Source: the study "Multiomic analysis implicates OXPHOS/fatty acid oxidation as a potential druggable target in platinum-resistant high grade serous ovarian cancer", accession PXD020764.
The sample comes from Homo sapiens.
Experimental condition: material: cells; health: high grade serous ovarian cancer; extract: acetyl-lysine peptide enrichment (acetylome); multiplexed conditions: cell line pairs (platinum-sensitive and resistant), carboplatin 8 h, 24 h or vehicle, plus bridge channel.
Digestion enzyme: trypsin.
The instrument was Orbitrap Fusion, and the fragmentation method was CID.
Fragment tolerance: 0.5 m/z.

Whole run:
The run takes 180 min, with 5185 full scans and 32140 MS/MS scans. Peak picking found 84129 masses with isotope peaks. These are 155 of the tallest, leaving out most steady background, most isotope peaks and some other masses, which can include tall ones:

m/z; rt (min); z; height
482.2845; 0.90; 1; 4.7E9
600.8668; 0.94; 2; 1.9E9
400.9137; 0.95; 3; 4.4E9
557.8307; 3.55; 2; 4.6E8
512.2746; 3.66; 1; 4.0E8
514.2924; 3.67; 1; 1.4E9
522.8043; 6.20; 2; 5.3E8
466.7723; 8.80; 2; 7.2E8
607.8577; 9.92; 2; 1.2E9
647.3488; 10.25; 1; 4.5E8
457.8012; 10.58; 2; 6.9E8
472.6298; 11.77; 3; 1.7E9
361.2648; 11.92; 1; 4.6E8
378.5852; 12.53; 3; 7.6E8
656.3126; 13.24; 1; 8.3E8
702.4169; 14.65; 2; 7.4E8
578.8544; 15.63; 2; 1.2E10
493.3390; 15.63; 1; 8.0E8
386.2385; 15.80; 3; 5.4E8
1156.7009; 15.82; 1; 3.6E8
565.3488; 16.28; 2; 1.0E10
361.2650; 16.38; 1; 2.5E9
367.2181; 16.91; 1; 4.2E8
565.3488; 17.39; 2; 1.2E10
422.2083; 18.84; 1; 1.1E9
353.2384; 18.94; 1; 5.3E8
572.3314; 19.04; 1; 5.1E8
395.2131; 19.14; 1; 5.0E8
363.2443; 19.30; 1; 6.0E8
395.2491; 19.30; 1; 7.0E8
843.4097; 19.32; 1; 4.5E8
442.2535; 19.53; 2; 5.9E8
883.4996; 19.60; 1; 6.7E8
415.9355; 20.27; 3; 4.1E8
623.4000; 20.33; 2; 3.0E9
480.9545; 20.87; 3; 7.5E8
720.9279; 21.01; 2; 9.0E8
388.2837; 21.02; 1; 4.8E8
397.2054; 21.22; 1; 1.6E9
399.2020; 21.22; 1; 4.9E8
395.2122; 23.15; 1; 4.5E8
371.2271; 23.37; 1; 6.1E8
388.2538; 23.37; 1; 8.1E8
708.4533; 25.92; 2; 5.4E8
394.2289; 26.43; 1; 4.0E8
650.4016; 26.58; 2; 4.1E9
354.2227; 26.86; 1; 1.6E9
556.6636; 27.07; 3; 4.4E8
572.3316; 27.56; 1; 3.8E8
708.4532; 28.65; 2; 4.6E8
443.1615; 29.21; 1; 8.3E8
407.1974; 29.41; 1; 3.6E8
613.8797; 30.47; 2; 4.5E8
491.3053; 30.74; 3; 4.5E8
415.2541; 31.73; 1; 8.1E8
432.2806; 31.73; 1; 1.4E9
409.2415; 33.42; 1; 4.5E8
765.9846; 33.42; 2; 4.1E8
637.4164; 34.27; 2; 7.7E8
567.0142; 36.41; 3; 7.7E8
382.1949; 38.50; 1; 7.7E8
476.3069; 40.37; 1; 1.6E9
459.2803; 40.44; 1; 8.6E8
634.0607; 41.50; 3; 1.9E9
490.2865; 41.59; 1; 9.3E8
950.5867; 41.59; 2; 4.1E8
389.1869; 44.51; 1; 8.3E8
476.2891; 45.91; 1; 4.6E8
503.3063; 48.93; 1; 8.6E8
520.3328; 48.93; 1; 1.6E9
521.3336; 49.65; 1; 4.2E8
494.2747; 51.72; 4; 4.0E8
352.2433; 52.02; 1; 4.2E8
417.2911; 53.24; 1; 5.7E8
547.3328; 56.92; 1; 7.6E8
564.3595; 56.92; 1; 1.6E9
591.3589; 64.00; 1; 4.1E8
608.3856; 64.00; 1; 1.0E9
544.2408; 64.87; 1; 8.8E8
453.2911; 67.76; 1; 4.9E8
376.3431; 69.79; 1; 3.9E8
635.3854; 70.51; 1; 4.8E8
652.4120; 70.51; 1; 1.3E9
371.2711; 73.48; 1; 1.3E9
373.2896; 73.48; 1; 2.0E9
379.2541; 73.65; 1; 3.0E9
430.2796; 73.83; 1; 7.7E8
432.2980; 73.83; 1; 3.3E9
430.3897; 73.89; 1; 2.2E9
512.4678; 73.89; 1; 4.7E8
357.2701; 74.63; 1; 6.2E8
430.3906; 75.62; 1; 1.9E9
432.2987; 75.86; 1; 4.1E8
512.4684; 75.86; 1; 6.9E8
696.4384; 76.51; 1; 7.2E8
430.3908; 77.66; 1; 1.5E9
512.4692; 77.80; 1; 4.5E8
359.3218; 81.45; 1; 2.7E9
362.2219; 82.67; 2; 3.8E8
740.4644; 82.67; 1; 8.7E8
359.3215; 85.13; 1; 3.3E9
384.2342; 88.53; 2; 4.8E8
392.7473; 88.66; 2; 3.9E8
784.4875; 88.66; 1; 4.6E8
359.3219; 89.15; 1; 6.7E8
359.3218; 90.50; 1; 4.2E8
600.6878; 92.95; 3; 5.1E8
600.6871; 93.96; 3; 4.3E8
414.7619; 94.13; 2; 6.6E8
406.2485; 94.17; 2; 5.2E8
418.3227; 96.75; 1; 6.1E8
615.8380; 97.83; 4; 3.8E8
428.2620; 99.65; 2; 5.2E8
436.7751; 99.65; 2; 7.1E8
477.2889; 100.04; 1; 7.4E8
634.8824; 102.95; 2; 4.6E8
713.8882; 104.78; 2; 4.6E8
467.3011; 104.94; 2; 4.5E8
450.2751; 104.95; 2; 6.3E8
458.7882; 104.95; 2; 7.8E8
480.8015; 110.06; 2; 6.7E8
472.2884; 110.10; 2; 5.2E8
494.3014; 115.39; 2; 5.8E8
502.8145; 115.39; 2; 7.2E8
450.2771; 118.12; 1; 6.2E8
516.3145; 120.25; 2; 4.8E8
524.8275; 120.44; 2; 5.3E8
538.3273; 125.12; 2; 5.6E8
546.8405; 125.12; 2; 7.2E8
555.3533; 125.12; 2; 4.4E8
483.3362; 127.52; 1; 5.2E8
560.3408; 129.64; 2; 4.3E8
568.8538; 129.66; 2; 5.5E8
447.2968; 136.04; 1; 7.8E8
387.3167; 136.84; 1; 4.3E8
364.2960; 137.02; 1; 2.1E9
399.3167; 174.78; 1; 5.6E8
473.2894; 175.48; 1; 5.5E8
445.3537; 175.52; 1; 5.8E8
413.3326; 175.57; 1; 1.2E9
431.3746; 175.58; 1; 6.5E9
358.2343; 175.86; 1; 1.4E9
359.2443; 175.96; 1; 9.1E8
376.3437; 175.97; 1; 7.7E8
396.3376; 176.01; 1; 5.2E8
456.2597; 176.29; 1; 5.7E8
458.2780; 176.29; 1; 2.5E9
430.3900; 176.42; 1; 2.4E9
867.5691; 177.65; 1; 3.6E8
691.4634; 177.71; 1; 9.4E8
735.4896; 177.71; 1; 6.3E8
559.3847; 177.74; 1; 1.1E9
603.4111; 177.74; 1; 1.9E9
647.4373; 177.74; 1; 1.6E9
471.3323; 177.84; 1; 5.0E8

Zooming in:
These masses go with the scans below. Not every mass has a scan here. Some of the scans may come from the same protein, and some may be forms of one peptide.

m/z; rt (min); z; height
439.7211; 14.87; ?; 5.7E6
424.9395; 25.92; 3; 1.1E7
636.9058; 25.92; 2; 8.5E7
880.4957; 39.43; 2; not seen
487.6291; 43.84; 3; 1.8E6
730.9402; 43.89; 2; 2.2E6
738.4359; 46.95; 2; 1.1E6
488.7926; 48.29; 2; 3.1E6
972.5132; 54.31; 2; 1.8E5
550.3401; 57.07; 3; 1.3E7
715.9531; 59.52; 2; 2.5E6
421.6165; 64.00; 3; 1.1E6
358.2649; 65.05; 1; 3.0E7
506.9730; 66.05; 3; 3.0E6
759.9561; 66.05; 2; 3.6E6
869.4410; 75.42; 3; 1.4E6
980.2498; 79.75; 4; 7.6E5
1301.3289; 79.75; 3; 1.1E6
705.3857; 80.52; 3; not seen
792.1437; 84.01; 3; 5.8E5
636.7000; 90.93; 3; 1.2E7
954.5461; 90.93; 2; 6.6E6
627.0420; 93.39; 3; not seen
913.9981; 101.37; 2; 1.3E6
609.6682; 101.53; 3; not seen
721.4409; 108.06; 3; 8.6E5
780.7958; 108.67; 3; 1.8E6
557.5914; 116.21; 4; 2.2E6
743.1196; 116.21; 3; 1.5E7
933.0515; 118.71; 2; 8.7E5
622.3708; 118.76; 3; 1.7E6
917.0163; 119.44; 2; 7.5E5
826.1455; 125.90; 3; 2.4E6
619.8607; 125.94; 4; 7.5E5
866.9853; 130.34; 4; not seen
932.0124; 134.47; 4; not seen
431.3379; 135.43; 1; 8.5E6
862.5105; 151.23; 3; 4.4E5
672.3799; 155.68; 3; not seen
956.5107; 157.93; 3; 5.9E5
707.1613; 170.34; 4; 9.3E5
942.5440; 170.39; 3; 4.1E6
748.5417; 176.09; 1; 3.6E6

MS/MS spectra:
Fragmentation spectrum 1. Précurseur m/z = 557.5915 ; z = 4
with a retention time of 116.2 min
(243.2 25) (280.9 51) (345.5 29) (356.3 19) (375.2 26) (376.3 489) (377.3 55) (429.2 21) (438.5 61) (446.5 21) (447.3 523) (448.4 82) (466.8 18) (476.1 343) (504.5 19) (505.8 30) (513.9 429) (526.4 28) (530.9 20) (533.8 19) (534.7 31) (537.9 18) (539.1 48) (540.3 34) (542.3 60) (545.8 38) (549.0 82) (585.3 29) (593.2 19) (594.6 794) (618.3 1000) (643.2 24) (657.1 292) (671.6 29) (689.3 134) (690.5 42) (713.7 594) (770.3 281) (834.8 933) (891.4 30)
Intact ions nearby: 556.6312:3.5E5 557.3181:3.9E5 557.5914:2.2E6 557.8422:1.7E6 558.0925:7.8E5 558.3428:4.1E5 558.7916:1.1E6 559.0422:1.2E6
Suggested sequence: [TMT6plex]-RLTDLDK[Acetyl]AQLLEIAK[TMT6plex] (prob. 0.99)
Protein: Protein SON (SON, P18583)
Identified fragments: b14(3+) = 618.3, b12(2+) = 834.8, b13(3+) = 594.6, b10(2+) = 713.7, y2 = 447.3, y1 = 376.3, b11(3+) = 513.9, b10(3+) = 476.1, b9(2+) = 657.1, b11(2+) = 770.3, y4 = 689.3, y2+i = 448.4, y1+i = 377.3, y3(2+) = 280.9, y4+i = 690.5, y4-H2O = 671.6, y4(2+) = 345.5, y9(2+) = 643.2

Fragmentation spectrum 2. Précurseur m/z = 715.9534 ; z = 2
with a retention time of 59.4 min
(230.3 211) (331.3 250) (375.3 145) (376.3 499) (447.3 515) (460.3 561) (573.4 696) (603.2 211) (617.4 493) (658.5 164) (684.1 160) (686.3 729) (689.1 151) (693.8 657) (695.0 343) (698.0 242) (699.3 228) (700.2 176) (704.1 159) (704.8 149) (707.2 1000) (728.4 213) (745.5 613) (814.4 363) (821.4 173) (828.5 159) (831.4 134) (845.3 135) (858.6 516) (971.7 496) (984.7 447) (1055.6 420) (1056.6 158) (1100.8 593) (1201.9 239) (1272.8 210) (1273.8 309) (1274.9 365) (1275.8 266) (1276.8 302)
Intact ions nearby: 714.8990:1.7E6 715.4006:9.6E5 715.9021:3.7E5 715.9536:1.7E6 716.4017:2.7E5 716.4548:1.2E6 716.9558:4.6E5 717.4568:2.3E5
Suggested sequence: [TMT6plex]-TELIQK[Acetyl]AK[TMT6plex] (prob. 0.99)
Protein: 14-3-3 protein theta (YWHAQ, P27348)
Identified fragments: parent-H2O(2+) = 707.2, b4 = 686.3, b3 = 573.4, y4 = 745.5, y7 = 1100.8, b2 = 460.3, y5 = 858.6, y2 = 447.3, y1 = 376.3, y6 = 971.7, y3 = 617.4, b6 = 984.7, b7 = 1055.6, b5 = 814.4, b1 = 331.3, y4-NH3 = 728.4, b7+i = 1056.6

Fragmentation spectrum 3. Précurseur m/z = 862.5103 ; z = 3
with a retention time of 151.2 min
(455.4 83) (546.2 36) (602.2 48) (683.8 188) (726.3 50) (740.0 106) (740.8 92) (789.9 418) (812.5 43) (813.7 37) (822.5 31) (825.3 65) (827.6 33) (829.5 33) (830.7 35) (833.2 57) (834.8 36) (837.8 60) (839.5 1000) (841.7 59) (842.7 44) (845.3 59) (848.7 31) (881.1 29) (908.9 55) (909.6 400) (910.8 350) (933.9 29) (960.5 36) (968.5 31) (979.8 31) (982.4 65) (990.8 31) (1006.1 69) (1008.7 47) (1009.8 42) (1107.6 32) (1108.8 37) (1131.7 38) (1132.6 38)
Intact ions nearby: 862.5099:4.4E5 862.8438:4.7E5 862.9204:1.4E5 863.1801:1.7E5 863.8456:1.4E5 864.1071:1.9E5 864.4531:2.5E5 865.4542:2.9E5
Suggested sequence: [TMT6plex]-SYLLVYYPHIVVPPLPEK[TMT6plex] (prob. 0.90)
Protein: Sorting nexin-4 (SNX4, O95219)
Identified fragments: b11(2+) = 789.9, y6 = 909.6, b9(2+) = 683.8, b10(2+) = 740.0, y6(2+) = 455.4, y7 = 1008.7, y5 = 812.5, b7 = 1131.7, y8 = 1107.6, b6 = 968.5

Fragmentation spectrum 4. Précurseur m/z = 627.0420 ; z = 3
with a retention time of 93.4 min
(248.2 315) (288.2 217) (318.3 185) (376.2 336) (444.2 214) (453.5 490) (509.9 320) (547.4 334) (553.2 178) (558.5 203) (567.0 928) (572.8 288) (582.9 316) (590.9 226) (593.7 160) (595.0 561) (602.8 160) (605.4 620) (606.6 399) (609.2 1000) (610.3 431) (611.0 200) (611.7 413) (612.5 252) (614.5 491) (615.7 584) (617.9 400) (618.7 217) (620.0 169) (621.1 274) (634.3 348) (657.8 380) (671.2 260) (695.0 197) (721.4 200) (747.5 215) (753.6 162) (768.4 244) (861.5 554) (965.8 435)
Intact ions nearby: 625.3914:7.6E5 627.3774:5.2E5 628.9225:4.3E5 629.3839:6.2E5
Suggested sequence: [TMT6plex]-LPNLTHLNLSGNK[TMT6plex] (prob. 0.99)
Protein: Acidic leucine-rich nuclear phosphoprotein 32 family member B (ANP32B, Q92688)
Identified fragments: b8(2+) = 567.0, y6 = 861.5, b9-H2O(2+) = 614.5, b6(2+) = 453.5, y4 = 634.3, y1 = 376.2, y3 = 547.4, b7(2+) = 509.9, parent-H2O(3+) = 621.1, b5 = 768.4, y5 = 747.5, b6-H2O(2+) = 444.2

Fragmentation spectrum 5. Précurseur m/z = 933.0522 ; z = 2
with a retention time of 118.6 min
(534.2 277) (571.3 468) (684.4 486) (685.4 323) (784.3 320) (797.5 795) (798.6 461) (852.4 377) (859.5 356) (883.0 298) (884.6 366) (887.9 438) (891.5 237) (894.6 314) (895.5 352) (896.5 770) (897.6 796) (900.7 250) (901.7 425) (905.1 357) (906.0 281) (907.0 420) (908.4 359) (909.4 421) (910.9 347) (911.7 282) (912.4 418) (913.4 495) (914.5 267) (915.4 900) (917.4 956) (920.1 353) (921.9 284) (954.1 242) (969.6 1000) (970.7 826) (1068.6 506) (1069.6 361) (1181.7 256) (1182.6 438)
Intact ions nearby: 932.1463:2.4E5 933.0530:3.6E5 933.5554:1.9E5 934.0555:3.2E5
Suggested sequence: [TMT6plex]-PMILLVGQYSTGK[TMT6plex] (prob. 0.99)
Protein: EH domain-containing protein 4 (EHD4, Q9H223)
Identified fragments: y7 = 969.6, b5 = 797.5, b6 = 896.5, y8 = 1068.6, b4 = 684.4, b3 = 571.3, b5+i = 798.6, y6 = 912.4, y8+i = 1069.6, y5 = 784.3, y3 = 534.2, y9 = 1181.7

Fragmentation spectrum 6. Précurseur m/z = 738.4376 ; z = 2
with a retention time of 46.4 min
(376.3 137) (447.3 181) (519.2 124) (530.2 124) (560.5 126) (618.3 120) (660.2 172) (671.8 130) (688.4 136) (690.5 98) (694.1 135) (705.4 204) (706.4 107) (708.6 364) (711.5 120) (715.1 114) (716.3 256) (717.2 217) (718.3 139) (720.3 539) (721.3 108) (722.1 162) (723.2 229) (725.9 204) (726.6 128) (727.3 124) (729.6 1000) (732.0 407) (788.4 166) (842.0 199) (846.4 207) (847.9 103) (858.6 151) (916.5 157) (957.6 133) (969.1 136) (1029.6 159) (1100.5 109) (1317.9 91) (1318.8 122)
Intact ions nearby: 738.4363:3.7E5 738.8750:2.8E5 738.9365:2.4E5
Suggested sequence: [TMT6plex]-C[Carbamidomethyl]EVK[Acetyl]QIAK[TMT6plex] (prob. 0.99)
Protein: Rho guanine nucleotide exchange factor 10 (ARHGEF10, O15013)
Identified fragments: parent-H2O(2+) = 729.6, y2 = 447.3, b4 = 788.4, b6 = 1029.6, b5 = 916.5, y5 = 858.6, y1 = 376.3, y4 = 688.4, y6 = 957.6, y3 = 560.5, b2 = 519.2, b3 = 618.3, b7 = 1100.5

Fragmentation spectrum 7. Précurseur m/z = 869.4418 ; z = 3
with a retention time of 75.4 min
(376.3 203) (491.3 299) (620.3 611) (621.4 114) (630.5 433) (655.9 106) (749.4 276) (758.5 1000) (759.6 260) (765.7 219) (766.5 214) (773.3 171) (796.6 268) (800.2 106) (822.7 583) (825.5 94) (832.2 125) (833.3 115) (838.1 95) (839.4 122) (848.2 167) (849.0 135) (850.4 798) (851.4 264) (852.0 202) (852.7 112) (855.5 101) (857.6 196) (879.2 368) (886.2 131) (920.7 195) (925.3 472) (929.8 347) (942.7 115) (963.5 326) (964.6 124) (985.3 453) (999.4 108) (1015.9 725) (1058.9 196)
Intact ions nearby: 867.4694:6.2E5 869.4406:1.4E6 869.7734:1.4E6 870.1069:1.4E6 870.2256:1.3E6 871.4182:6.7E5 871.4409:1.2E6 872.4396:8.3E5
Suggested sequence: [TMT6plex]-MVK[Acetyl]QPC[Carbamidomethyl]PSESDIITEEDK[TMT6plex] (prob. 0.99)
Protein: PC4 and SFRS1-interacting protein (PSIP1, O75475)
Identified fragments: b4 = 758.5, y5 = 850.4, y3 = 620.3, b12(2+) = 822.7, y14(2+) = 925.3, b3 = 630.5, b13(2+) = 879.2, b14(2+) = 929.8, y6 = 963.5, y2 = 491.3, y4 = 749.4, y12(2+) = 796.6, y5+i = 851.4, b4+i = 759.6, y1 = 376.3, y6+i = 964.6, y3+i = 621.4, b9-H2O(2+) = 655.9, b5 = 855.5

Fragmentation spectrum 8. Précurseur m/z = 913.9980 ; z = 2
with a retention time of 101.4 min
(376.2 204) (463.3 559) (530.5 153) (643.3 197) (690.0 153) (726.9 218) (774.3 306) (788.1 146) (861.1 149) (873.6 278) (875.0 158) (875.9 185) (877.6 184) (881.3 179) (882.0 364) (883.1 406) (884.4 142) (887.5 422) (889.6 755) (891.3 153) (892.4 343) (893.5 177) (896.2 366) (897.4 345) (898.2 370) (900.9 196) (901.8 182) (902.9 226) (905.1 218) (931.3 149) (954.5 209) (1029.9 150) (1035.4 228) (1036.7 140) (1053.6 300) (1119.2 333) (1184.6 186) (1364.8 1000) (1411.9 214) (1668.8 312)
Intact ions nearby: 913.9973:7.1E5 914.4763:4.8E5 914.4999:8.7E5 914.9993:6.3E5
Suggested sequence: [TMT6plex]-WGGIMVYNVDSK[TMT6plex] (prob. 0.99)
Protein: GPI-anchor transamidase component PIGS (PIGS, Q96S52)
Identified fragments: b10 = 1364.8, y2 = 463.3, b5 = 774.3, y7 = 1053.6, b6 = 873.6, parent-H2O(2+) = 905.1, y11 = 1411.9, y6 = 954.5, y1 = 376.2, b4 = 643.3, y8 = 1184.6, b3 = 530.5, b7 = 1036.7

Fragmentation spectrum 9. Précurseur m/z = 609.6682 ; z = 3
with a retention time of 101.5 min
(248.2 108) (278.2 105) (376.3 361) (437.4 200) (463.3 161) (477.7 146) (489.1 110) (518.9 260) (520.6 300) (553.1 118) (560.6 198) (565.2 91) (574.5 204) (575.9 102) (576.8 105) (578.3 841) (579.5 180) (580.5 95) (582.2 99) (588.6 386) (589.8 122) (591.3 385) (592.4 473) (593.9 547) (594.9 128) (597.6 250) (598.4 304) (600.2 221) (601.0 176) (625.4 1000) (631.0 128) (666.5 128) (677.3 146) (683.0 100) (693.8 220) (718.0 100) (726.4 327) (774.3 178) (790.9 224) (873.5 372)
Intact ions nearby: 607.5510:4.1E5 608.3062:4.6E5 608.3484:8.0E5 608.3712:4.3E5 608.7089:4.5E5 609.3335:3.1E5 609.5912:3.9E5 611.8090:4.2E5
Same neutral mass as scan 8, in a different charge state and at about the same time. Recurring here: scan 8's b5, b6, y1 and y2.
Suggested sequence: [TMT6plex]-WGGIMVYNVDSK[TMT6plex] (prob. 0.99)
Protein: GPI-anchor transamidase component PIGS (PIGS, Q96S52)
Identified fragments: b9(2+) = 625.4, y3 = 578.3, b6 = 873.5, y1 = 376.3, b11(2+) = 726.4, b7(2+) = 518.9, b6(2+) = 437.4, y3+i = 579.5, b5 = 774.3, y2 = 463.3, y4 = 677.3, y6(2+) = 477.7, b8(2+) = 575.9, b10(2+) = 683.0

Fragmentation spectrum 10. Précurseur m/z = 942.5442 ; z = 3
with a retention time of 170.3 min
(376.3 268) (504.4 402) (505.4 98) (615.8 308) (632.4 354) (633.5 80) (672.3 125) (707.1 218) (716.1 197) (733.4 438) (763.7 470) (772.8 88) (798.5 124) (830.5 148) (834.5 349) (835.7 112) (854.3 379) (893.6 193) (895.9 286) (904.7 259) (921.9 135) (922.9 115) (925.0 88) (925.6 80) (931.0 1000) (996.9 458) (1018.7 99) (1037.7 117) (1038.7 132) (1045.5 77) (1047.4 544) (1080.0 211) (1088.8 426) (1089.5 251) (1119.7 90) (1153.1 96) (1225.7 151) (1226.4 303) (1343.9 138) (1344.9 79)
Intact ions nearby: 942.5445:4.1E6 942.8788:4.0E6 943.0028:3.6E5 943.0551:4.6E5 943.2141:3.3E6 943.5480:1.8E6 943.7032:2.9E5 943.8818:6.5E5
Suggested sequence: [TMT6plex]-IILGGFSQGGALSLYTALTTQQK[TMT6plex] (prob. 0.99)
Protein: Acyl-protein thioesterase 1 (LYPLA1, O75608)
Identified fragments: b17-H2O(2+) = 931.0, b19(2+) = 1047.4, b14-H2O(2+) = 763.7, b18(2+) = 996.9, y4 = 733.4, b20-H2O(2+) = 1088.8, y2 = 504.4, b15(2+) = 854.3, y3 = 632.4, y5 = 834.5, b11(2+) = 615.8, y1 = 376.3, b16(2+) = 904.7, b13-H2O(2+) = 707.1, b13(2+) = 716.1, b22(2+) = 1225.7, b6 = 830.5, b12 = 1343.9, b12(2+) = 672.3, y12(2+) = 798.5, y5+i = 835.7, y7 = 1018.7, y2+i = 505.4, b21-H2O(2+) or b21-NH3(2+) = 1153.1, y8 = 1119.7, b14(2+) = 772.8, y3+i = 633.5, b12+i = 1344.9, b8 = 1045.5

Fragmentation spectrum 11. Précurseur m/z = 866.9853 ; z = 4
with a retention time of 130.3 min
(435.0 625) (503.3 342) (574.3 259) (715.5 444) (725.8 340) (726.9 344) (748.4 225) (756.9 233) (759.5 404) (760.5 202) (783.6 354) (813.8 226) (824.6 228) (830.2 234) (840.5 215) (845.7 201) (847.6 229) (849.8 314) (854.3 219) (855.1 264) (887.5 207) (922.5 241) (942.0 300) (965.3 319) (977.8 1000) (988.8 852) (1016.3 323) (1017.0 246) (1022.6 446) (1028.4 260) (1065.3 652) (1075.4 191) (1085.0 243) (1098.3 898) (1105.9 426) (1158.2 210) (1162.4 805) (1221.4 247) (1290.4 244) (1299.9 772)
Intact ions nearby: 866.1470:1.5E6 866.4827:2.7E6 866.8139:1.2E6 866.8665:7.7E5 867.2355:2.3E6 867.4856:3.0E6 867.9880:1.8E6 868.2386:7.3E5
Suggested sequence: [TMT6plex]-LIAGNK[Acetyl]PVSFLTAQQLQQLQQQGQATQVR (prob. 0.90)
Protein: Nuclear factor related to kappa-B-binding protein (NFRKB, Q6P4R8)
Identified fragments: b6(2+) = 435.0, y7 = 759.5, y4 = 503.3, y5 = 574.3, b12(2+) or y13(2+) = 756.9, b14-H2O(2+) = 847.6, y14(2+) = 813.8, a6 = 840.5, y8 = 887.5, y7+i = 760.5

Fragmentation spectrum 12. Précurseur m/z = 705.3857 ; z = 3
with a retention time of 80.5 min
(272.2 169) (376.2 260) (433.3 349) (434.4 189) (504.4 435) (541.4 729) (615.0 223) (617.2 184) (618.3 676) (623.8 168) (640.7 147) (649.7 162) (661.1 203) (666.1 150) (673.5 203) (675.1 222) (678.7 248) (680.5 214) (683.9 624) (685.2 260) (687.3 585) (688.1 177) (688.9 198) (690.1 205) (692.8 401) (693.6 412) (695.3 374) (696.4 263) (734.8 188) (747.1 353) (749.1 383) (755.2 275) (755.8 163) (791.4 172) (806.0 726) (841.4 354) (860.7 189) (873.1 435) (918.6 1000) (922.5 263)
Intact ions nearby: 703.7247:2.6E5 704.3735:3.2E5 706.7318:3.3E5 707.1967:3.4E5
Suggested sequence: [TMT6plex]-GLHGIC[Carbamidomethyl]MTFLHNAGK[TMT6plex] (prob. 0.99)
Protein: Stanniocalcin-2 (STC2, O76061)
Identified fragments: b8-H2O(2+) = 541.4, b12(2+) = 806.0, y4 = 618.3, y3 = 504.4, b11(2+) = 749.1, b13(2+) = 841.4, y2 = 433.3, y1 = 376.2, b9-H2O(2+) = 615.0, b10(2+) = 680.5, b9(2+) = 623.8

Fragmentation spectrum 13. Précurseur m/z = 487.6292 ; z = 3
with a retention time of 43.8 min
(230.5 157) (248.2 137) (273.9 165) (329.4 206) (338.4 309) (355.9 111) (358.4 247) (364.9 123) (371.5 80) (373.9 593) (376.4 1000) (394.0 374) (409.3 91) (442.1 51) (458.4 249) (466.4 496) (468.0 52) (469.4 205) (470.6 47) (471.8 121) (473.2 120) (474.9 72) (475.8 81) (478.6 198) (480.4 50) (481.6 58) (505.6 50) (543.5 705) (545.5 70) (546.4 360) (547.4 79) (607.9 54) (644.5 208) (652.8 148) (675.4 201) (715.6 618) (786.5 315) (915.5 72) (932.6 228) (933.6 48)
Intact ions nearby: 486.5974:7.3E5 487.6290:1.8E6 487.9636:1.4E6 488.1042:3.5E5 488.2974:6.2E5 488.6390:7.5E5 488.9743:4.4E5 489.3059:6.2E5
Suggested sequence: [TMT6plex]-TVDVAAEK[Acetyl]K[TMT6plex] (prob. 0.99)
Protein: SAP domain-containing ribonucleoprotein (SARNP, P82979)
Identified fragments: y1 = 376.4, b8(2+) = 543.5, b5 = 715.6, y4(2+) = 373.9, b6(2+) = 394.0, y2 = 546.4, b6 = 786.5, y3(2+) = 338.4, b7(2+) = 458.4, b5(2+) = 358.4, b4 = 644.5, y3 = 675.4, y4-H2O(2+) = 364.9, y5(2+) = 409.3, y2+i = 547.4, b7 = 915.5, b3 = 545.5

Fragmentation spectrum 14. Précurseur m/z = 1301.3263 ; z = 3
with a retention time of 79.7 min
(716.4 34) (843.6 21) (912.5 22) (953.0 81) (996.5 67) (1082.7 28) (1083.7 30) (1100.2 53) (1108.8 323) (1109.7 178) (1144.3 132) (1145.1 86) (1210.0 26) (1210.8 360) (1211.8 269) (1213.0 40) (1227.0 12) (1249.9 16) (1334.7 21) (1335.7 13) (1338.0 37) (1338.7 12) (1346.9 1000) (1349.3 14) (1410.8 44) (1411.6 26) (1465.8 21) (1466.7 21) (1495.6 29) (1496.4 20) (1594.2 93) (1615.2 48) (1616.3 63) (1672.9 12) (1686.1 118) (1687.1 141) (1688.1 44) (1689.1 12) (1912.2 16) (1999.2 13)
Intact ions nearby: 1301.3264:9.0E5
Suggested sequence: [TMT6plex]-ISQSAPVK[Acetyl]QPPPLAPQSPQGGVMGGSN[Deamidated]SNQQQQMR (prob. 0.25) / [TMT6plex]-ISQSAPVK[Acetyl]QPPPLAPQSPQGGVMGGSNSN[Deamidated]QQQQMR (prob. 0.25) / [TMT6plex]-ISQSAPVK[Acetyl]QPPPLAPQSPQGGVMGGSNSNQQQ[Deamidated]QMR (prob. 0.05) / [TMT6plex]-ISQSAPVK[Acetyl]QPPPLAPQSPQGGVMGGSNSNQQQQ[Deamidated]MR (prob. 0.05)
Protein: Transcriptional coactivator YAP1 (YAP1, P46937), if the peptide is right
Identified fragments (top candidate): y26(2+) = 1346.9, b9 = 1210.8, y21(2+) = 1108.8, b9+i = 1211.8, b14+i = 1687.1, y22(2+) = 1144.3, b14 = 1686.1, y30(2+) = 1594.2, y18(2+) = 953.0, y19(2+) = 996.5, y21-H2O(2+) = 1100.2, b13 = 1615.2, y27(2+) = 1410.8, b5 = 716.4, y28(2+) = 1495.6, b8 = 1082.7, b22-H2O(2+) = 1210.0, b7 = 912.5, b14(2+) = 843.6, y13 = 1466.7

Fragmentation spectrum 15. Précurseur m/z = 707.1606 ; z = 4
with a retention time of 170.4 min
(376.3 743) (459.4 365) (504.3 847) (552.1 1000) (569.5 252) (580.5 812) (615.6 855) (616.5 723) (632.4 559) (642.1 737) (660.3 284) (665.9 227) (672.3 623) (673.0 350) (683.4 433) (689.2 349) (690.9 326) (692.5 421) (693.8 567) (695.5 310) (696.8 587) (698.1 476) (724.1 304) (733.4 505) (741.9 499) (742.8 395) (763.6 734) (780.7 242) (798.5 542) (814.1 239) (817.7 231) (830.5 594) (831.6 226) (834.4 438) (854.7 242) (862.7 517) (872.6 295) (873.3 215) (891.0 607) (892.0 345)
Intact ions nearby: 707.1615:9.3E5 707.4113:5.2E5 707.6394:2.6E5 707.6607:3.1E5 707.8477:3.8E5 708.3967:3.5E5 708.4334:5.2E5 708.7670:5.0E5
The same neutral mass as scan 10, at another charge and at about the same time. Recurring here: that scan's b6, y1, y2, y3, y4, y5 and y12(2+).
Suggested sequence: [TMT6plex]-IILGGFSQGGALSLYTALTTQQK[TMT6plex] (prob. 0.99)
Protein: Acyl-protein thioesterase 1 (LYPLA1, O75608)
Identified fragments: y2 = 504.3, y1 = 376.3, y15(2+) = 891.0, b6 = 830.5, y3 = 632.4, y12(2+) = 798.5, y14(2+) = 862.7, y4 = 733.4, y11(2+) = 741.9, y5 = 834.4, b5 = 683.4, b3 = 569.5, b6+i = 831.6

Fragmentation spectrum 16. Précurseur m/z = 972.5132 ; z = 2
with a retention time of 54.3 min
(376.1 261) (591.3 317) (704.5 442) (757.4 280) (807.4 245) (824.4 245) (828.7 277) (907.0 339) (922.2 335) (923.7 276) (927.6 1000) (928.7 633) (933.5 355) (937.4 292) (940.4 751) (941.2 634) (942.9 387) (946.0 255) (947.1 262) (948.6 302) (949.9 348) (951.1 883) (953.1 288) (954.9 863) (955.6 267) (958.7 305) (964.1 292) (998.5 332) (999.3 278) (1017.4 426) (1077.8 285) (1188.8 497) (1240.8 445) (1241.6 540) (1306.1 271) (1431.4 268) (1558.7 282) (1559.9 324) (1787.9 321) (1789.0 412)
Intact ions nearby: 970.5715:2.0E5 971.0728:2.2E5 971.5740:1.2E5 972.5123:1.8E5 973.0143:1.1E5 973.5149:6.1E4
Suggested sequence: [TMT6plex]-GVQGGEK[Acetyl]ALEIC[Carbamidomethyl]GAQR (prob. 0.90)
Protein: Testis-specific Y-encoded-like protein 1 (TSPYL1, Q9H0U9)
Identified fragments: b7 = 927.6, b7+i = 928.7, b10 = 1240.8, y6 = 704.5, y9 = 1017.4, b8 = 998.5, y5 = 591.3, y14 = 1558.7, b6 = 757.4

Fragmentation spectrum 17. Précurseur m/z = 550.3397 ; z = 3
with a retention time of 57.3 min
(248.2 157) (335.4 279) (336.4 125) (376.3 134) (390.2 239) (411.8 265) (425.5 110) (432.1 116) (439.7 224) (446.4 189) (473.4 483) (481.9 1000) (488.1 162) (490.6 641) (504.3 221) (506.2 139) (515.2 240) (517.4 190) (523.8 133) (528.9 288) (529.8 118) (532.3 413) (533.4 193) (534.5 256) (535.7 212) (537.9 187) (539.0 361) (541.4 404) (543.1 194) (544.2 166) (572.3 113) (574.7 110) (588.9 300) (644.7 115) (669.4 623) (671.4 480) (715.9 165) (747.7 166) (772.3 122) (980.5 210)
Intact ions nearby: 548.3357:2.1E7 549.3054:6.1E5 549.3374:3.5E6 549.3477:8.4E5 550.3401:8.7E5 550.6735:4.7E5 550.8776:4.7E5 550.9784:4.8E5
Suggested sequence: [TMT6plex]-PEPVK[Acetyl]SAPVPK[TMT6plex] (prob. 0.98)
Protein: Histone H2B type 1-M (H2BC14, Q99879)
Identified fragments: b7-H2O(2+) = 481.9, b7(2+) or y7-H2O(2+) = 490.6, y4 = 669.4, y2 = 473.4, b9(2+) = 588.9, y4(2+) = 335.4, b5(2+) = 411.8, b7 = 980.5, b6-H2O(2+) = 446.4, y1 = 376.3, y3 = 572.3

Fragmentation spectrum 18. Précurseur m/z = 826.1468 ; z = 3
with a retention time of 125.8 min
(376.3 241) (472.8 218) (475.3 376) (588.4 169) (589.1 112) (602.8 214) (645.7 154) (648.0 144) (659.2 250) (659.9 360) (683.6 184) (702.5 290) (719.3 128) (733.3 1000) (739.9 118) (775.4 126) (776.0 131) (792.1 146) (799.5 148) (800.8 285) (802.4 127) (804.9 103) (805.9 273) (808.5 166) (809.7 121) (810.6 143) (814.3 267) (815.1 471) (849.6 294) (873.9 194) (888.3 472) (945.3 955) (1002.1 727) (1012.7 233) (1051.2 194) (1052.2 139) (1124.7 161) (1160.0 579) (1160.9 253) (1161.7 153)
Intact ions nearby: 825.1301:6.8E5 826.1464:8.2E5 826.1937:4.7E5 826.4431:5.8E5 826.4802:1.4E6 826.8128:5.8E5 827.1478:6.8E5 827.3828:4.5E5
Suggested sequence: [TMT6plex]-NENK[TMT6plex]PYLFYFNIVK[TMT6plex] (prob. 0.99)
Protein: Choline transporter-like protein 2 (SLC44A2, Q8IWA5)
Identified fragments: b8(2+) = 733.3, b11(2+) = 945.3, y7 = 1160.0, b10(2+) = 888.3, y2 = 475.3, b7(2+) = 659.9, y5 = 849.6, y4 = 702.5, y7+i = 1160.9, y1 = 376.3, y6 = 1012.7, b4(2+) = 472.8, b6(2+) = 602.8, b13(2+) = 1051.2, y3 = 588.4

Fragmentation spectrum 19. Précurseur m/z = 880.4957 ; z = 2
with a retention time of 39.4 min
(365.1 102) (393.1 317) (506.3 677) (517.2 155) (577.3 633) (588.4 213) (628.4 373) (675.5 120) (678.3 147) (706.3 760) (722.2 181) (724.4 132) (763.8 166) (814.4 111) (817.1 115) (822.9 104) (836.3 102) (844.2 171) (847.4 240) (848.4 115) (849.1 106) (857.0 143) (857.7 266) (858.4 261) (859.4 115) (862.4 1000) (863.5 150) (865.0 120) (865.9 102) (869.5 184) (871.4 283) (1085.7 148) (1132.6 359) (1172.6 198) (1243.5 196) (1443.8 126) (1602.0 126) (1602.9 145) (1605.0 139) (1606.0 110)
Suggested sequence: [TMT6plex]-STVASSEAK[Acetyl]PAATIR (prob. 0.90)
Protein: Nuclear factor related to kappa-B-binding protein (NFRKB, Q6P4R8)
Identified fragments: y6 = 628.4, b9 = 1132.6, parent-H2O(2+) = 871.4, b4 = 588.4, y11 = 1172.6, y12 = 1243.5, y8 = 869.5, b3 = 517.2, y10 = 1085.7, y14 = 1443.8, b5 = 675.5

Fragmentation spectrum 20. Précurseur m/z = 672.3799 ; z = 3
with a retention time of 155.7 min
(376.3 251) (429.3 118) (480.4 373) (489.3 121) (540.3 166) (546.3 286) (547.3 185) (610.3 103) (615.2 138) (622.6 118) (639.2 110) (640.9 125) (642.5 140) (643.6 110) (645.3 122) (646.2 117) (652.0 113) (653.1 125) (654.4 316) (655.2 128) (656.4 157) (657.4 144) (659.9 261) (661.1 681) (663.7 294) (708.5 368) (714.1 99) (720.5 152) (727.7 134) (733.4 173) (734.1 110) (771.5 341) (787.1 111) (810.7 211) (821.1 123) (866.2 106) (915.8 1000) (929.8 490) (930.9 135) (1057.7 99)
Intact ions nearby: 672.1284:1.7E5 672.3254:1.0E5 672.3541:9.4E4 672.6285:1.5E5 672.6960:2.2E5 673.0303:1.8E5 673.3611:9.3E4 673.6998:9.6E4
Suggested sequence: unidentified

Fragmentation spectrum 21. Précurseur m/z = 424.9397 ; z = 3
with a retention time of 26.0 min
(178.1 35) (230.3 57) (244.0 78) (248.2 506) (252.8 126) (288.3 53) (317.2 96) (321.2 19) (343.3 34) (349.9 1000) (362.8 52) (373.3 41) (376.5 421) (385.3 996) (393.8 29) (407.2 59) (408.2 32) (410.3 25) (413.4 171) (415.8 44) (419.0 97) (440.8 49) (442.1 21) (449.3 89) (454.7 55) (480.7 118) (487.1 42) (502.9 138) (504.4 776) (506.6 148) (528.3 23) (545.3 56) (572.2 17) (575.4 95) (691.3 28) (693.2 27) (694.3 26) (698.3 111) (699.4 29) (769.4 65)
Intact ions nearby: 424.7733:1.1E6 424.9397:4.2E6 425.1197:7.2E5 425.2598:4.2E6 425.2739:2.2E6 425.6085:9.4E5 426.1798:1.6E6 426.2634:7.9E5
Suggested sequence: [TMT6plex]-AINK[Acetyl]AQK[TMT6plex] (prob. 0.95)
Protein: Histone H2B type 1-M (H2BC14, Q99879)
Identified fragments: b4(2+) = 349.9, b5(2+) = 385.3, y2 = 504.4, y1 or b5-H2O(2+) = 376.5, y2(2+) = 252.8, b4 = 698.3, parent-H2O(3+) = 419.0, y3 = 575.4, b6(2+) = 449.3, b5 = 769.4, y3(2+) = 288.3, y4(2+) = 373.3, b4+i = 699.4, b3 = 528.3

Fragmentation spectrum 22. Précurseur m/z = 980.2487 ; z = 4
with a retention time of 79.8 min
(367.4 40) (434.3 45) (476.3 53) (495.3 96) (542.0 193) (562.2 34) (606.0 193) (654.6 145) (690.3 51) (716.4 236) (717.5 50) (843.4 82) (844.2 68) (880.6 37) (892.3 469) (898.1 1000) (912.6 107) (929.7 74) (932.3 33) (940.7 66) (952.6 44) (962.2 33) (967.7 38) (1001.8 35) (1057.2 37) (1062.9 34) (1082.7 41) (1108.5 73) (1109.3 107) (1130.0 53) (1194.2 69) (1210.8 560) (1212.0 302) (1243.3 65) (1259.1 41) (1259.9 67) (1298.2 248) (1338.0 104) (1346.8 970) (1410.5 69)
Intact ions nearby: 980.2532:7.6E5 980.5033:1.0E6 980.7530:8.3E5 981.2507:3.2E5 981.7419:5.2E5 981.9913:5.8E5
Suggested sequence: [TMT6plex]-ISQSAPVK[Acetyl]QPPPLAPQSPQGGVM[Oxidation]GGSNSNQQQQMR as its M+1 isotope (prob. 0.70)
Protein: Transcriptional coactivator YAP1 (YAP1, P46937), if the peptide is right
Identified fragments: b9 = 1210.8, b15(2+) = 892.3, b9+i = 1212.0, b5 = 716.4, b8(2+) = 542.0, b9(2+) = 606.0, b10(2+) = 654.6, b7 = 912.6, b14(2+) = 843.4, y5 = 690.3, b5+i = 717.5, y3 = 434.3, b8 = 1082.7, y4 = 562.2, y7 = 932.3

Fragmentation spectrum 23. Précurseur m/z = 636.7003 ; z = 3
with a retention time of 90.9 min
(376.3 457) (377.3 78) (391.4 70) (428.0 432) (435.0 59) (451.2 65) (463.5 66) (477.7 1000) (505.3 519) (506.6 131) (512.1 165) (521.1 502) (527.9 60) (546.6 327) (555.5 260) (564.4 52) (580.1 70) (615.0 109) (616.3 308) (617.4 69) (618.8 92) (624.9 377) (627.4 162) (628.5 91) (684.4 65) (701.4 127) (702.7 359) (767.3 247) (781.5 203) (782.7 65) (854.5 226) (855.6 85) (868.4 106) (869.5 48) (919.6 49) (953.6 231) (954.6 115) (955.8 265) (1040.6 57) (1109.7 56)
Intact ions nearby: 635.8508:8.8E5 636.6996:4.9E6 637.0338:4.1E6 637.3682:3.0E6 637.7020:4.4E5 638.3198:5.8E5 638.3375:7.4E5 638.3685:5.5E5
Suggested sequence: [TMT6plex]-NLGIGK[Acetyl]VSSFEEK[TMT6plex] (prob. 0.99)
Protein: Malate dehydrogenase, mitochondrial (MDH2, P40926)
Identified fragments: y2 = 505.3, b8(2+) = 521.1, y1 = 376.3, b6(2+) = 428.0, b11(2+) = 702.7, b9-H2O(2+) = 555.5, b12(2+) = 767.3, b7 = 953.6, b6 = 854.5, y4 = 781.5, b8-H2O(2+) = 512.1, b4 = 627.4, b7+i = 954.6, y5 = 868.4, b6+i = 855.6, y1+i = 377.3, y4(2+) = 391.4, b5 = 684.4, y7(2+) = 527.9, y5(2+) = 435.0, b8 = 1040.6, b9-H2O = 1109.7, b9(2+) = 564.4, y5+i = 869.5

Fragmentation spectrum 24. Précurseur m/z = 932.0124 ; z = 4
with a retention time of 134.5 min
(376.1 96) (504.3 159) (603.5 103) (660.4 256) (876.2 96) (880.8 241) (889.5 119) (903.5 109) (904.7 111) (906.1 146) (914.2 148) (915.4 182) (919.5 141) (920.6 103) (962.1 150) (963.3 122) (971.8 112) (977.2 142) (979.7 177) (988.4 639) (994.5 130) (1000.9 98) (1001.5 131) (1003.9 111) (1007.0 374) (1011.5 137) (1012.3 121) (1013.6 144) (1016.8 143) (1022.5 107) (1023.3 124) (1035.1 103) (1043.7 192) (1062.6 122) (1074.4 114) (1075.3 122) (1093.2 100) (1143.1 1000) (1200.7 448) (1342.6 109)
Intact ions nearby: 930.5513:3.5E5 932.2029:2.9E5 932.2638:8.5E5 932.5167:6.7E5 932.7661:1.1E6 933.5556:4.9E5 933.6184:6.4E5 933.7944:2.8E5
Suggested sequence: [TMT6plex]-QIAAK[Acetyl]IDSIPHLNNSTPLVDPSVYGYGVQK[TMT6plex] (prob. 0.90)
Protein: Far upstream element-binding protein 3 (FUBP3, Q96I24)
Identified fragments: b19(2+) = 1143.1, b16(2+) = 988.4, b20(2+) = 1200.7, y4 = 660.4, y6 = 880.8, y7 = 1043.7, y2 = 504.3, b7 = 1011.5, b7-NH3 = 994.5, y3 = 603.5, b18(2+) = 1093.2, y14(2+) = 876.2, y1 = 376.1

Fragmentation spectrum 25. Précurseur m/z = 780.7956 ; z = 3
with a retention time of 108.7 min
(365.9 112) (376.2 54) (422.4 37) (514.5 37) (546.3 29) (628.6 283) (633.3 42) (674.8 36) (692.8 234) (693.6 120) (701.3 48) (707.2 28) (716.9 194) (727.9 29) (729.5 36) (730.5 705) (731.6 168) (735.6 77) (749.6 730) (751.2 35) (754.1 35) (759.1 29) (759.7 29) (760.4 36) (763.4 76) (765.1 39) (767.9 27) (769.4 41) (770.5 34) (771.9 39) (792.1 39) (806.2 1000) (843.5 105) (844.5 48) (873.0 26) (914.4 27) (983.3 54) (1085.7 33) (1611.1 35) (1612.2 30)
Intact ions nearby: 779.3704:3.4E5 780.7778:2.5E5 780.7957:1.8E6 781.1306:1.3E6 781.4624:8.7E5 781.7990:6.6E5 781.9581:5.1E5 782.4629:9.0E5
Suggested sequence: [TMT6plex]-RC[Carbamidomethyl]ATPVIIDEILPSK[Acetyl]K[TMT6plex] (prob. 0.99)
Protein: Targeting protein for Xklp2 (TPX2, Q9ULW0)
Identified fragments: b12(2+) = 806.2, b11(2+) = 749.6, y4 = 730.5, b9(2+) = 628.6, b10(2+) = 692.8, y4+i = 731.6, y4(2+) = 365.9, y5 = 843.5, y11(2+) = 763.4, b15(2+) = 983.3, y1 = 376.2, y5+i = 844.5, b4-NH3 = 701.3, y3 = 633.3, b7(2+) = 514.5, y5(2+) = 422.4, b12 = 1611.1, y7 = 1085.7, b12+i = 1612.2, b6 = 914.4

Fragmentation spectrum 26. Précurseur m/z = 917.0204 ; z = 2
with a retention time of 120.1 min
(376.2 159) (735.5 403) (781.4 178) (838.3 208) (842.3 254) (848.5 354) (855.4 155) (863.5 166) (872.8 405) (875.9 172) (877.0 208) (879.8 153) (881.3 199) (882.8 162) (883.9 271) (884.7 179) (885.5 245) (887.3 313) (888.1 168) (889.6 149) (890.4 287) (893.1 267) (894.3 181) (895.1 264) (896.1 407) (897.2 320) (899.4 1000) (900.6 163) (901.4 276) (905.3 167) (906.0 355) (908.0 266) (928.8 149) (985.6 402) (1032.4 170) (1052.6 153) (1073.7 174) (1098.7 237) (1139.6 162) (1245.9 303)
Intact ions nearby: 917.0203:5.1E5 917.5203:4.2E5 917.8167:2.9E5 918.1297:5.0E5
Suggested sequence: [TMT6plex]-GSTIFLGFSGNFK[TMT6plex] (prob. 0.99)
Protein: Cell surface hyaluronidase CEMIP2 (CEMIP2, Q9UHN6)
Identified fragments: b5 = 735.5, y7 = 985.6, b6 = 848.5, y9 = 1245.9, parent-H2O(2+) = 908.0, y8 = 1098.7, y5 = 781.4, b9 = 1139.6, y1 = 376.2, b8 = 1052.6, y6 = 928.8

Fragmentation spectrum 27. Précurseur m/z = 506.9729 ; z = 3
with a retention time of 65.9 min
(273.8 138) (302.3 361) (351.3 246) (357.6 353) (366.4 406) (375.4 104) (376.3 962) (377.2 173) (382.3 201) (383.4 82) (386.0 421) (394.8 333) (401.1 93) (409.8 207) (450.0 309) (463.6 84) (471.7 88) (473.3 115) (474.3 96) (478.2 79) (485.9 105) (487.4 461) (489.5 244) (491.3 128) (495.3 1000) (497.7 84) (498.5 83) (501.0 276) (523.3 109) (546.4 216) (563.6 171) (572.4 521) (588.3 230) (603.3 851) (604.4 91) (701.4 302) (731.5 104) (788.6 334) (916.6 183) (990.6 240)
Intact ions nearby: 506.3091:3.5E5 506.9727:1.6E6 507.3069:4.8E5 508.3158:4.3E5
Suggested sequence: [TMT6plex]-PFNLSQGK[Acetyl]K[TMT6plex] (prob. 0.99)
Protein: Targeting protein for Xklp2 (TPX2, Q9ULW0)
Identified fragments: y1 = 376.3, y3 = 603.3, b8(2+) = 572.4, b7(2+) = 487.4, b5-H2O(2+) = 386.0, y4(2+) = 366.4, y3(2+) = 302.3, b5(2+) = 394.8, b6-H2O(2+) = 450.0, b4 = 701.4, parent-H2O(3+) = 501.0, b4(2+) = 351.3, b3 = 588.3, y2 = 546.4, y5(2+) = 409.8, b6 = 916.6, y1+i = 377.2, y2(2+) or y5(3+) = 273.8, y7(2+) = 523.3, y4 = 731.5, y3+i = 604.4, b7-H2O(2+) = 478.2

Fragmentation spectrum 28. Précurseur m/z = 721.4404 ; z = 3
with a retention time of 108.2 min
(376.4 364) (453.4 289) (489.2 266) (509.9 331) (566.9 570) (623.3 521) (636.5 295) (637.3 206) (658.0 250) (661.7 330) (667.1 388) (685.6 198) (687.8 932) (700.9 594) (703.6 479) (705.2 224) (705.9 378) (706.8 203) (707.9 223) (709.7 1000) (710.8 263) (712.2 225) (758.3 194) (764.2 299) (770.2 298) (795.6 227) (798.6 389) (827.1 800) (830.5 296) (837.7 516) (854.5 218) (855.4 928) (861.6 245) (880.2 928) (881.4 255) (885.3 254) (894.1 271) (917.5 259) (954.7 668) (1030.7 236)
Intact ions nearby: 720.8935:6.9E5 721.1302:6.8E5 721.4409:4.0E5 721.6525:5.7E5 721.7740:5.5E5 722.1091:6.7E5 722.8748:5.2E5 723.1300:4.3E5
Compared with scan 4, the neutral mass is about 283.20 Da heavier. The peaks in common include that scan's b6(2+), b7(2+), b8(2+) and y1. Moved by the same mass: that scan's y3 to 830.5 (y5 here), y4 to 917.5 (y6 here), y5 to 1030.7 (y7 here).
Suggested sequence: [TMT6plex]-LPNLTHLNLSGNK[Acetyl]LK[TMT6plex] (prob. 0.99)
Protein: Acidic leucine-rich nuclear phosphoprotein 32 family member B (ANP32B, Q92688)
Identified fragments: b8(2+) = 566.9, b9(2+) = 623.3, b13(2+) = 837.7, b10(2+) = 667.1, y1 = 376.4, b7(2+) = 509.9, y5 = 830.5, b6(2+) = 453.4, b14(2+) = 894.1, y2 = 489.2, y6 = 917.5, b10-H2O(2+) = 658.0, y7 = 1030.7

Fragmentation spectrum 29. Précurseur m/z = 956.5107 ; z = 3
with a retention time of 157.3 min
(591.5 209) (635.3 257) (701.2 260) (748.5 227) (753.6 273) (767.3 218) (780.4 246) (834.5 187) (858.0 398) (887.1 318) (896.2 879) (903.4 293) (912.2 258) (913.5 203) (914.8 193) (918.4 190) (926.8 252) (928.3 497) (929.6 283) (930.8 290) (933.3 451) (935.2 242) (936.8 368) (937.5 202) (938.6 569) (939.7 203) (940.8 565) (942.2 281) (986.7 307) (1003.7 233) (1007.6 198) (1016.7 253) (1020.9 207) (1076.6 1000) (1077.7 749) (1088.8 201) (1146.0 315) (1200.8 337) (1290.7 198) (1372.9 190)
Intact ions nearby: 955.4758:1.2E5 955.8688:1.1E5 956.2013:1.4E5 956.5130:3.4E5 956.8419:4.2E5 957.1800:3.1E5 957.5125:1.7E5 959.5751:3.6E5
Suggested sequence: [TMT6plex]-ATAAVIFLHGLGDTGHGWAEAFAGIR (prob. 0.90)
Protein: Acyl-protein thioesterase 1 (LYPLA1, O75608)
Identified fragments: b16(2+) = 896.2, y17(2+) = 858.0, b16-H2O(2+) = 887.1, b7 = 903.4, b8 = 1016.7, y18(2+) = 926.8, b13(2+) = 748.5, b24(2+) = 1290.7, y8 = 834.5

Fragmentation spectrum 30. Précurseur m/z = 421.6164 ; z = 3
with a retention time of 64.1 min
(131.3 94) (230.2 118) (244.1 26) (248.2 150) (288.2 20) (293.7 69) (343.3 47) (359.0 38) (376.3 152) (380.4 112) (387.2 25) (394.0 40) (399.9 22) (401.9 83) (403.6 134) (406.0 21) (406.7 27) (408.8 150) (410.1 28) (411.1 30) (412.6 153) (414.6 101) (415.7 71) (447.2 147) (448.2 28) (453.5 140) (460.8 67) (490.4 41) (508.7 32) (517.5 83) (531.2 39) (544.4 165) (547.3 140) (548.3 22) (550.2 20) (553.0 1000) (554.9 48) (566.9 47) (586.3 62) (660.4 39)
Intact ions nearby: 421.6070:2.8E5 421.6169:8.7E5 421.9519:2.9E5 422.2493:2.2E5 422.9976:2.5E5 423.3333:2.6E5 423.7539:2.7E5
Suggested sequence: [TMT6plex]-LFGIRAK[TMT6plex] (prob. 0.99)
Protein: Large ribosomal subunit protein eL13 (RPL13, P26373)
Identified fragments: y1 = 376.3, b5(2+) = 408.8, b3 = 547.3, y6(2+) = 460.8, b1 = 343.3, b2 = 490.4, b4 = 660.4, y4(2+) = 359.0, y5(2+) = 387.2, b3+i = 548.3

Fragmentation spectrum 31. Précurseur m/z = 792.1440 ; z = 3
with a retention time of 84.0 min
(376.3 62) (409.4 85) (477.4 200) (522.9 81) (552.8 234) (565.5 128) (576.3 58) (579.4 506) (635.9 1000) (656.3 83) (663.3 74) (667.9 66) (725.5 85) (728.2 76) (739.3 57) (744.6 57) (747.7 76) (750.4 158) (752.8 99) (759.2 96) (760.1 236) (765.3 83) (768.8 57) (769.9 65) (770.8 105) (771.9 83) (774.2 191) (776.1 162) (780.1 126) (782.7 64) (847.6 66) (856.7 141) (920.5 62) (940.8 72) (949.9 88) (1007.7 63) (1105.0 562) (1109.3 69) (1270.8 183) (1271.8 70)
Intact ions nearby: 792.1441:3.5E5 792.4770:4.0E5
Suggested sequence: [TMT6plex]-K[TMT6plex]DDINLLPSK[Acetyl]SSVTK[TMT6plex] (prob. 0.99)
Protein: Targeting protein for Xklp2 (TPX2, Q9ULW0)
Identified fragments: b7(2+) = 635.9, y8 = 1105.0, b6(2+) = 579.4, y8(2+) = 552.8, y2 = 477.4, b7 = 1270.8, y5 = 750.4, b11(2+) = 856.7, y12-H2O(2+) = 770.8, b13(2+) = 949.9, b3(2+) = 409.4, b5(2+) = 522.9, b9(2+) = 728.2, b13-H2O(2+) = 940.8, b7+i = 1271.8, b11-H2O(2+) = 847.6, y7 = 1007.7, y1 = 376.3, y6 = 920.5, y3 = 576.3

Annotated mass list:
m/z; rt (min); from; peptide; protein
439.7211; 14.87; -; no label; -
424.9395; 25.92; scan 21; [TMT6plex]-AINK[Acetyl]AQK[TMT6plex]; H2BC14
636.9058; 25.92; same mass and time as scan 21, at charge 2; [TMT6plex]-AINK[Acetyl]AQK[TMT6plex]; H2BC14
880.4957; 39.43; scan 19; [TMT6plex]-STVASSEAK[Acetyl]PAATIR; NFRKB
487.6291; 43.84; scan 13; [TMT6plex]-TVDVAAEK[Acetyl]K[TMT6plex]; SARNP
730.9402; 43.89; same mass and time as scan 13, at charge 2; [TMT6plex]-TVDVAAEK[Acetyl]K[TMT6plex]; SARNP
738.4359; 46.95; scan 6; [TMT6plex]-C[Carbamidomethyl]EVK[Acetyl]QIAK[TMT6plex]; ARHGEF10
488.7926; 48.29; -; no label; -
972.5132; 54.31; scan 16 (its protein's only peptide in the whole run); [TMT6plex]-GVQGGEK[Acetyl]ALEIC[Carbamidomethyl]GAQR; TSPYL1 (rests on one peptide)
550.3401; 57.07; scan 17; [TMT6plex]-PEPVK[Acetyl]SAPVPK[TMT6plex]; H2BC14
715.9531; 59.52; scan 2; [TMT6plex]-TELIQK[Acetyl]AK[TMT6plex]; YWHAQ
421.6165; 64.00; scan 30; [TMT6plex]-LFGIRAK[TMT6plex]; RPL13
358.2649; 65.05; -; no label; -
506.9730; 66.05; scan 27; [TMT6plex]-PFNLSQGK[Acetyl]K[TMT6plex]; TPX2
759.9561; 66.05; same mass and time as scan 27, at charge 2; [TMT6plex]-PFNLSQGK[Acetyl]K[TMT6plex]; TPX2
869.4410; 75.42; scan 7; [TMT6plex]-MVK[Acetyl]QPC[Carbamidomethyl]PSESDIITEEDK[TMT6plex]; PSIP1
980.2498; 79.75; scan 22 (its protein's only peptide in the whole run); [TMT6plex]-ISQSAPVK[Acetyl]QPPPLAPQSPQGGVM[Oxidation]GGSNSNQQQQMR as its M+1 isotope (uncertain); YAP1, if the peptide is right (rests on one peptide)
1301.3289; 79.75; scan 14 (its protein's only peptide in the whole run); [TMT6plex]-ISQSAPVK[Acetyl]QPPPLAPQSPQGGVMGGSN[Deamidated]SNQQQQMR (only a guess); YAP1, if the peptide is right (rests on one peptide)
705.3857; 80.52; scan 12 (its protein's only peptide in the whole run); [TMT6plex]-GLHGIC[Carbamidomethyl]MTFLHNAGK[TMT6plex]; STC2 (rests on one peptide)
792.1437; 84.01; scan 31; [TMT6plex]-K[TMT6plex]DDINLLPSK[Acetyl]SSVTK[TMT6plex]; TPX2
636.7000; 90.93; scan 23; [TMT6plex]-NLGIGK[Acetyl]VSSFEEK[TMT6plex]; MDH2
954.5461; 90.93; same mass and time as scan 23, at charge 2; [TMT6plex]-NLGIGK[Acetyl]VSSFEEK[TMT6plex]; MDH2
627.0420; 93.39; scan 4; [TMT6plex]-LPNLTHLNLSGNK[TMT6plex]; ANP32B
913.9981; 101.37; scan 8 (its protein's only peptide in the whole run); [TMT6plex]-WGGIMVYNVDSK[TMT6plex]; PIGS (rests on one peptide)
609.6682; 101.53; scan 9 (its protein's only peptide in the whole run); [TMT6plex]-WGGIMVYNVDSK[TMT6plex]; PIGS (rests on one peptide)
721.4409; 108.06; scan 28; [TMT6plex]-LPNLTHLNLSGNK[Acetyl]LK[TMT6plex]; ANP32B
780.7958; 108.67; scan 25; [TMT6plex]-RC[Carbamidomethyl]ATPVIIDEILPSK[Acetyl]K[TMT6plex]; TPX2
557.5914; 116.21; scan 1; [TMT6plex]-RLTDLDK[Acetyl]AQLLEIAK[TMT6plex]; SON
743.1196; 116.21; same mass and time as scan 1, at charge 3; [TMT6plex]-RLTDLDK[Acetyl]AQLLEIAK[TMT6plex]; SON
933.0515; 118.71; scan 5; [TMT6plex]-PMILLVGQYSTGK[TMT6plex]; EHD4
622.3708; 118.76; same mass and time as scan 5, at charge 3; [TMT6plex]-PMILLVGQYSTGK[TMT6plex]; EHD4
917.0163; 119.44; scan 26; [TMT6plex]-GSTIFLGFSGNFK[TMT6plex]; CEMIP2
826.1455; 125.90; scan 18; [TMT6plex]-NENK[TMT6plex]PYLFYFNIVK[TMT6plex]; SLC44A2
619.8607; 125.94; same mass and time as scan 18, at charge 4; [TMT6plex]-NENK[TMT6plex]PYLFYFNIVK[TMT6plex]; SLC44A2
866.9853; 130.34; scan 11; [TMT6plex]-LIAGNK[Acetyl]PVSFLTAQQLQQLQQQGQATQVR; NFRKB
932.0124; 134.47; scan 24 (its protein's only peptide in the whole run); [TMT6plex]-QIAAK[Acetyl]IDSIPHLNNSTPLVDPSVYGYGVQK[TMT6plex]; FUBP3 (rests on one peptide)
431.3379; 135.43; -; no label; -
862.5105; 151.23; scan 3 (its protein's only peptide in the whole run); [TMT6plex]-SYLLVYYPHIVVPPLPEK[TMT6plex]; SNX4 (rests on one peptide)
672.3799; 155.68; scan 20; no label; -
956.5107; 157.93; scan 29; [TMT6plex]-ATAAVIFLHGLGDTGHGWAEAFAGIR; LYPLA1
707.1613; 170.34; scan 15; [TMT6plex]-IILGGFSQGGALSLYTALTTQQK[TMT6plex]; LYPLA1
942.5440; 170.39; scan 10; [TMT6plex]-IILGGFSQGGALSLYTALTTQQK[TMT6plex]; LYPLA1
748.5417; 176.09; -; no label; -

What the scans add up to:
- Scans 4 and 28: 2 peptides of Acidic leucine-rich nuclear phosphoprotein 32 family member B (ANP32B, Q92688). These scans cover residues 87-101 of its 251 residues.
- Scans 10, 15 and 29: 2 peptides of Acyl-protein thioesterase 1 (LYPLA1, O75608). These scans cover residues 20-45 and 113-135 of its 230 residues.
- Scans 11 and 19: 2 peptides of Nuclear factor related to kappa-B-binding protein (NFRKB, Q6P4R8). These scans cover residues 1075-1089 and 1232-1260 of its 1299 residues.
- Scans 17 and 21: 2 peptides of Histone H2B type 1-M (H2BC14, Q99879). These scans cover residues 2-12 and 18-24 of its 126 residues.
- Scans 25, 27 and 31: 3 peptides of Targeting protein for Xklp2 (TPX2, Q9ULW0). These scans cover residues 144-159, 306-314 and 348-362 of its 747 residues.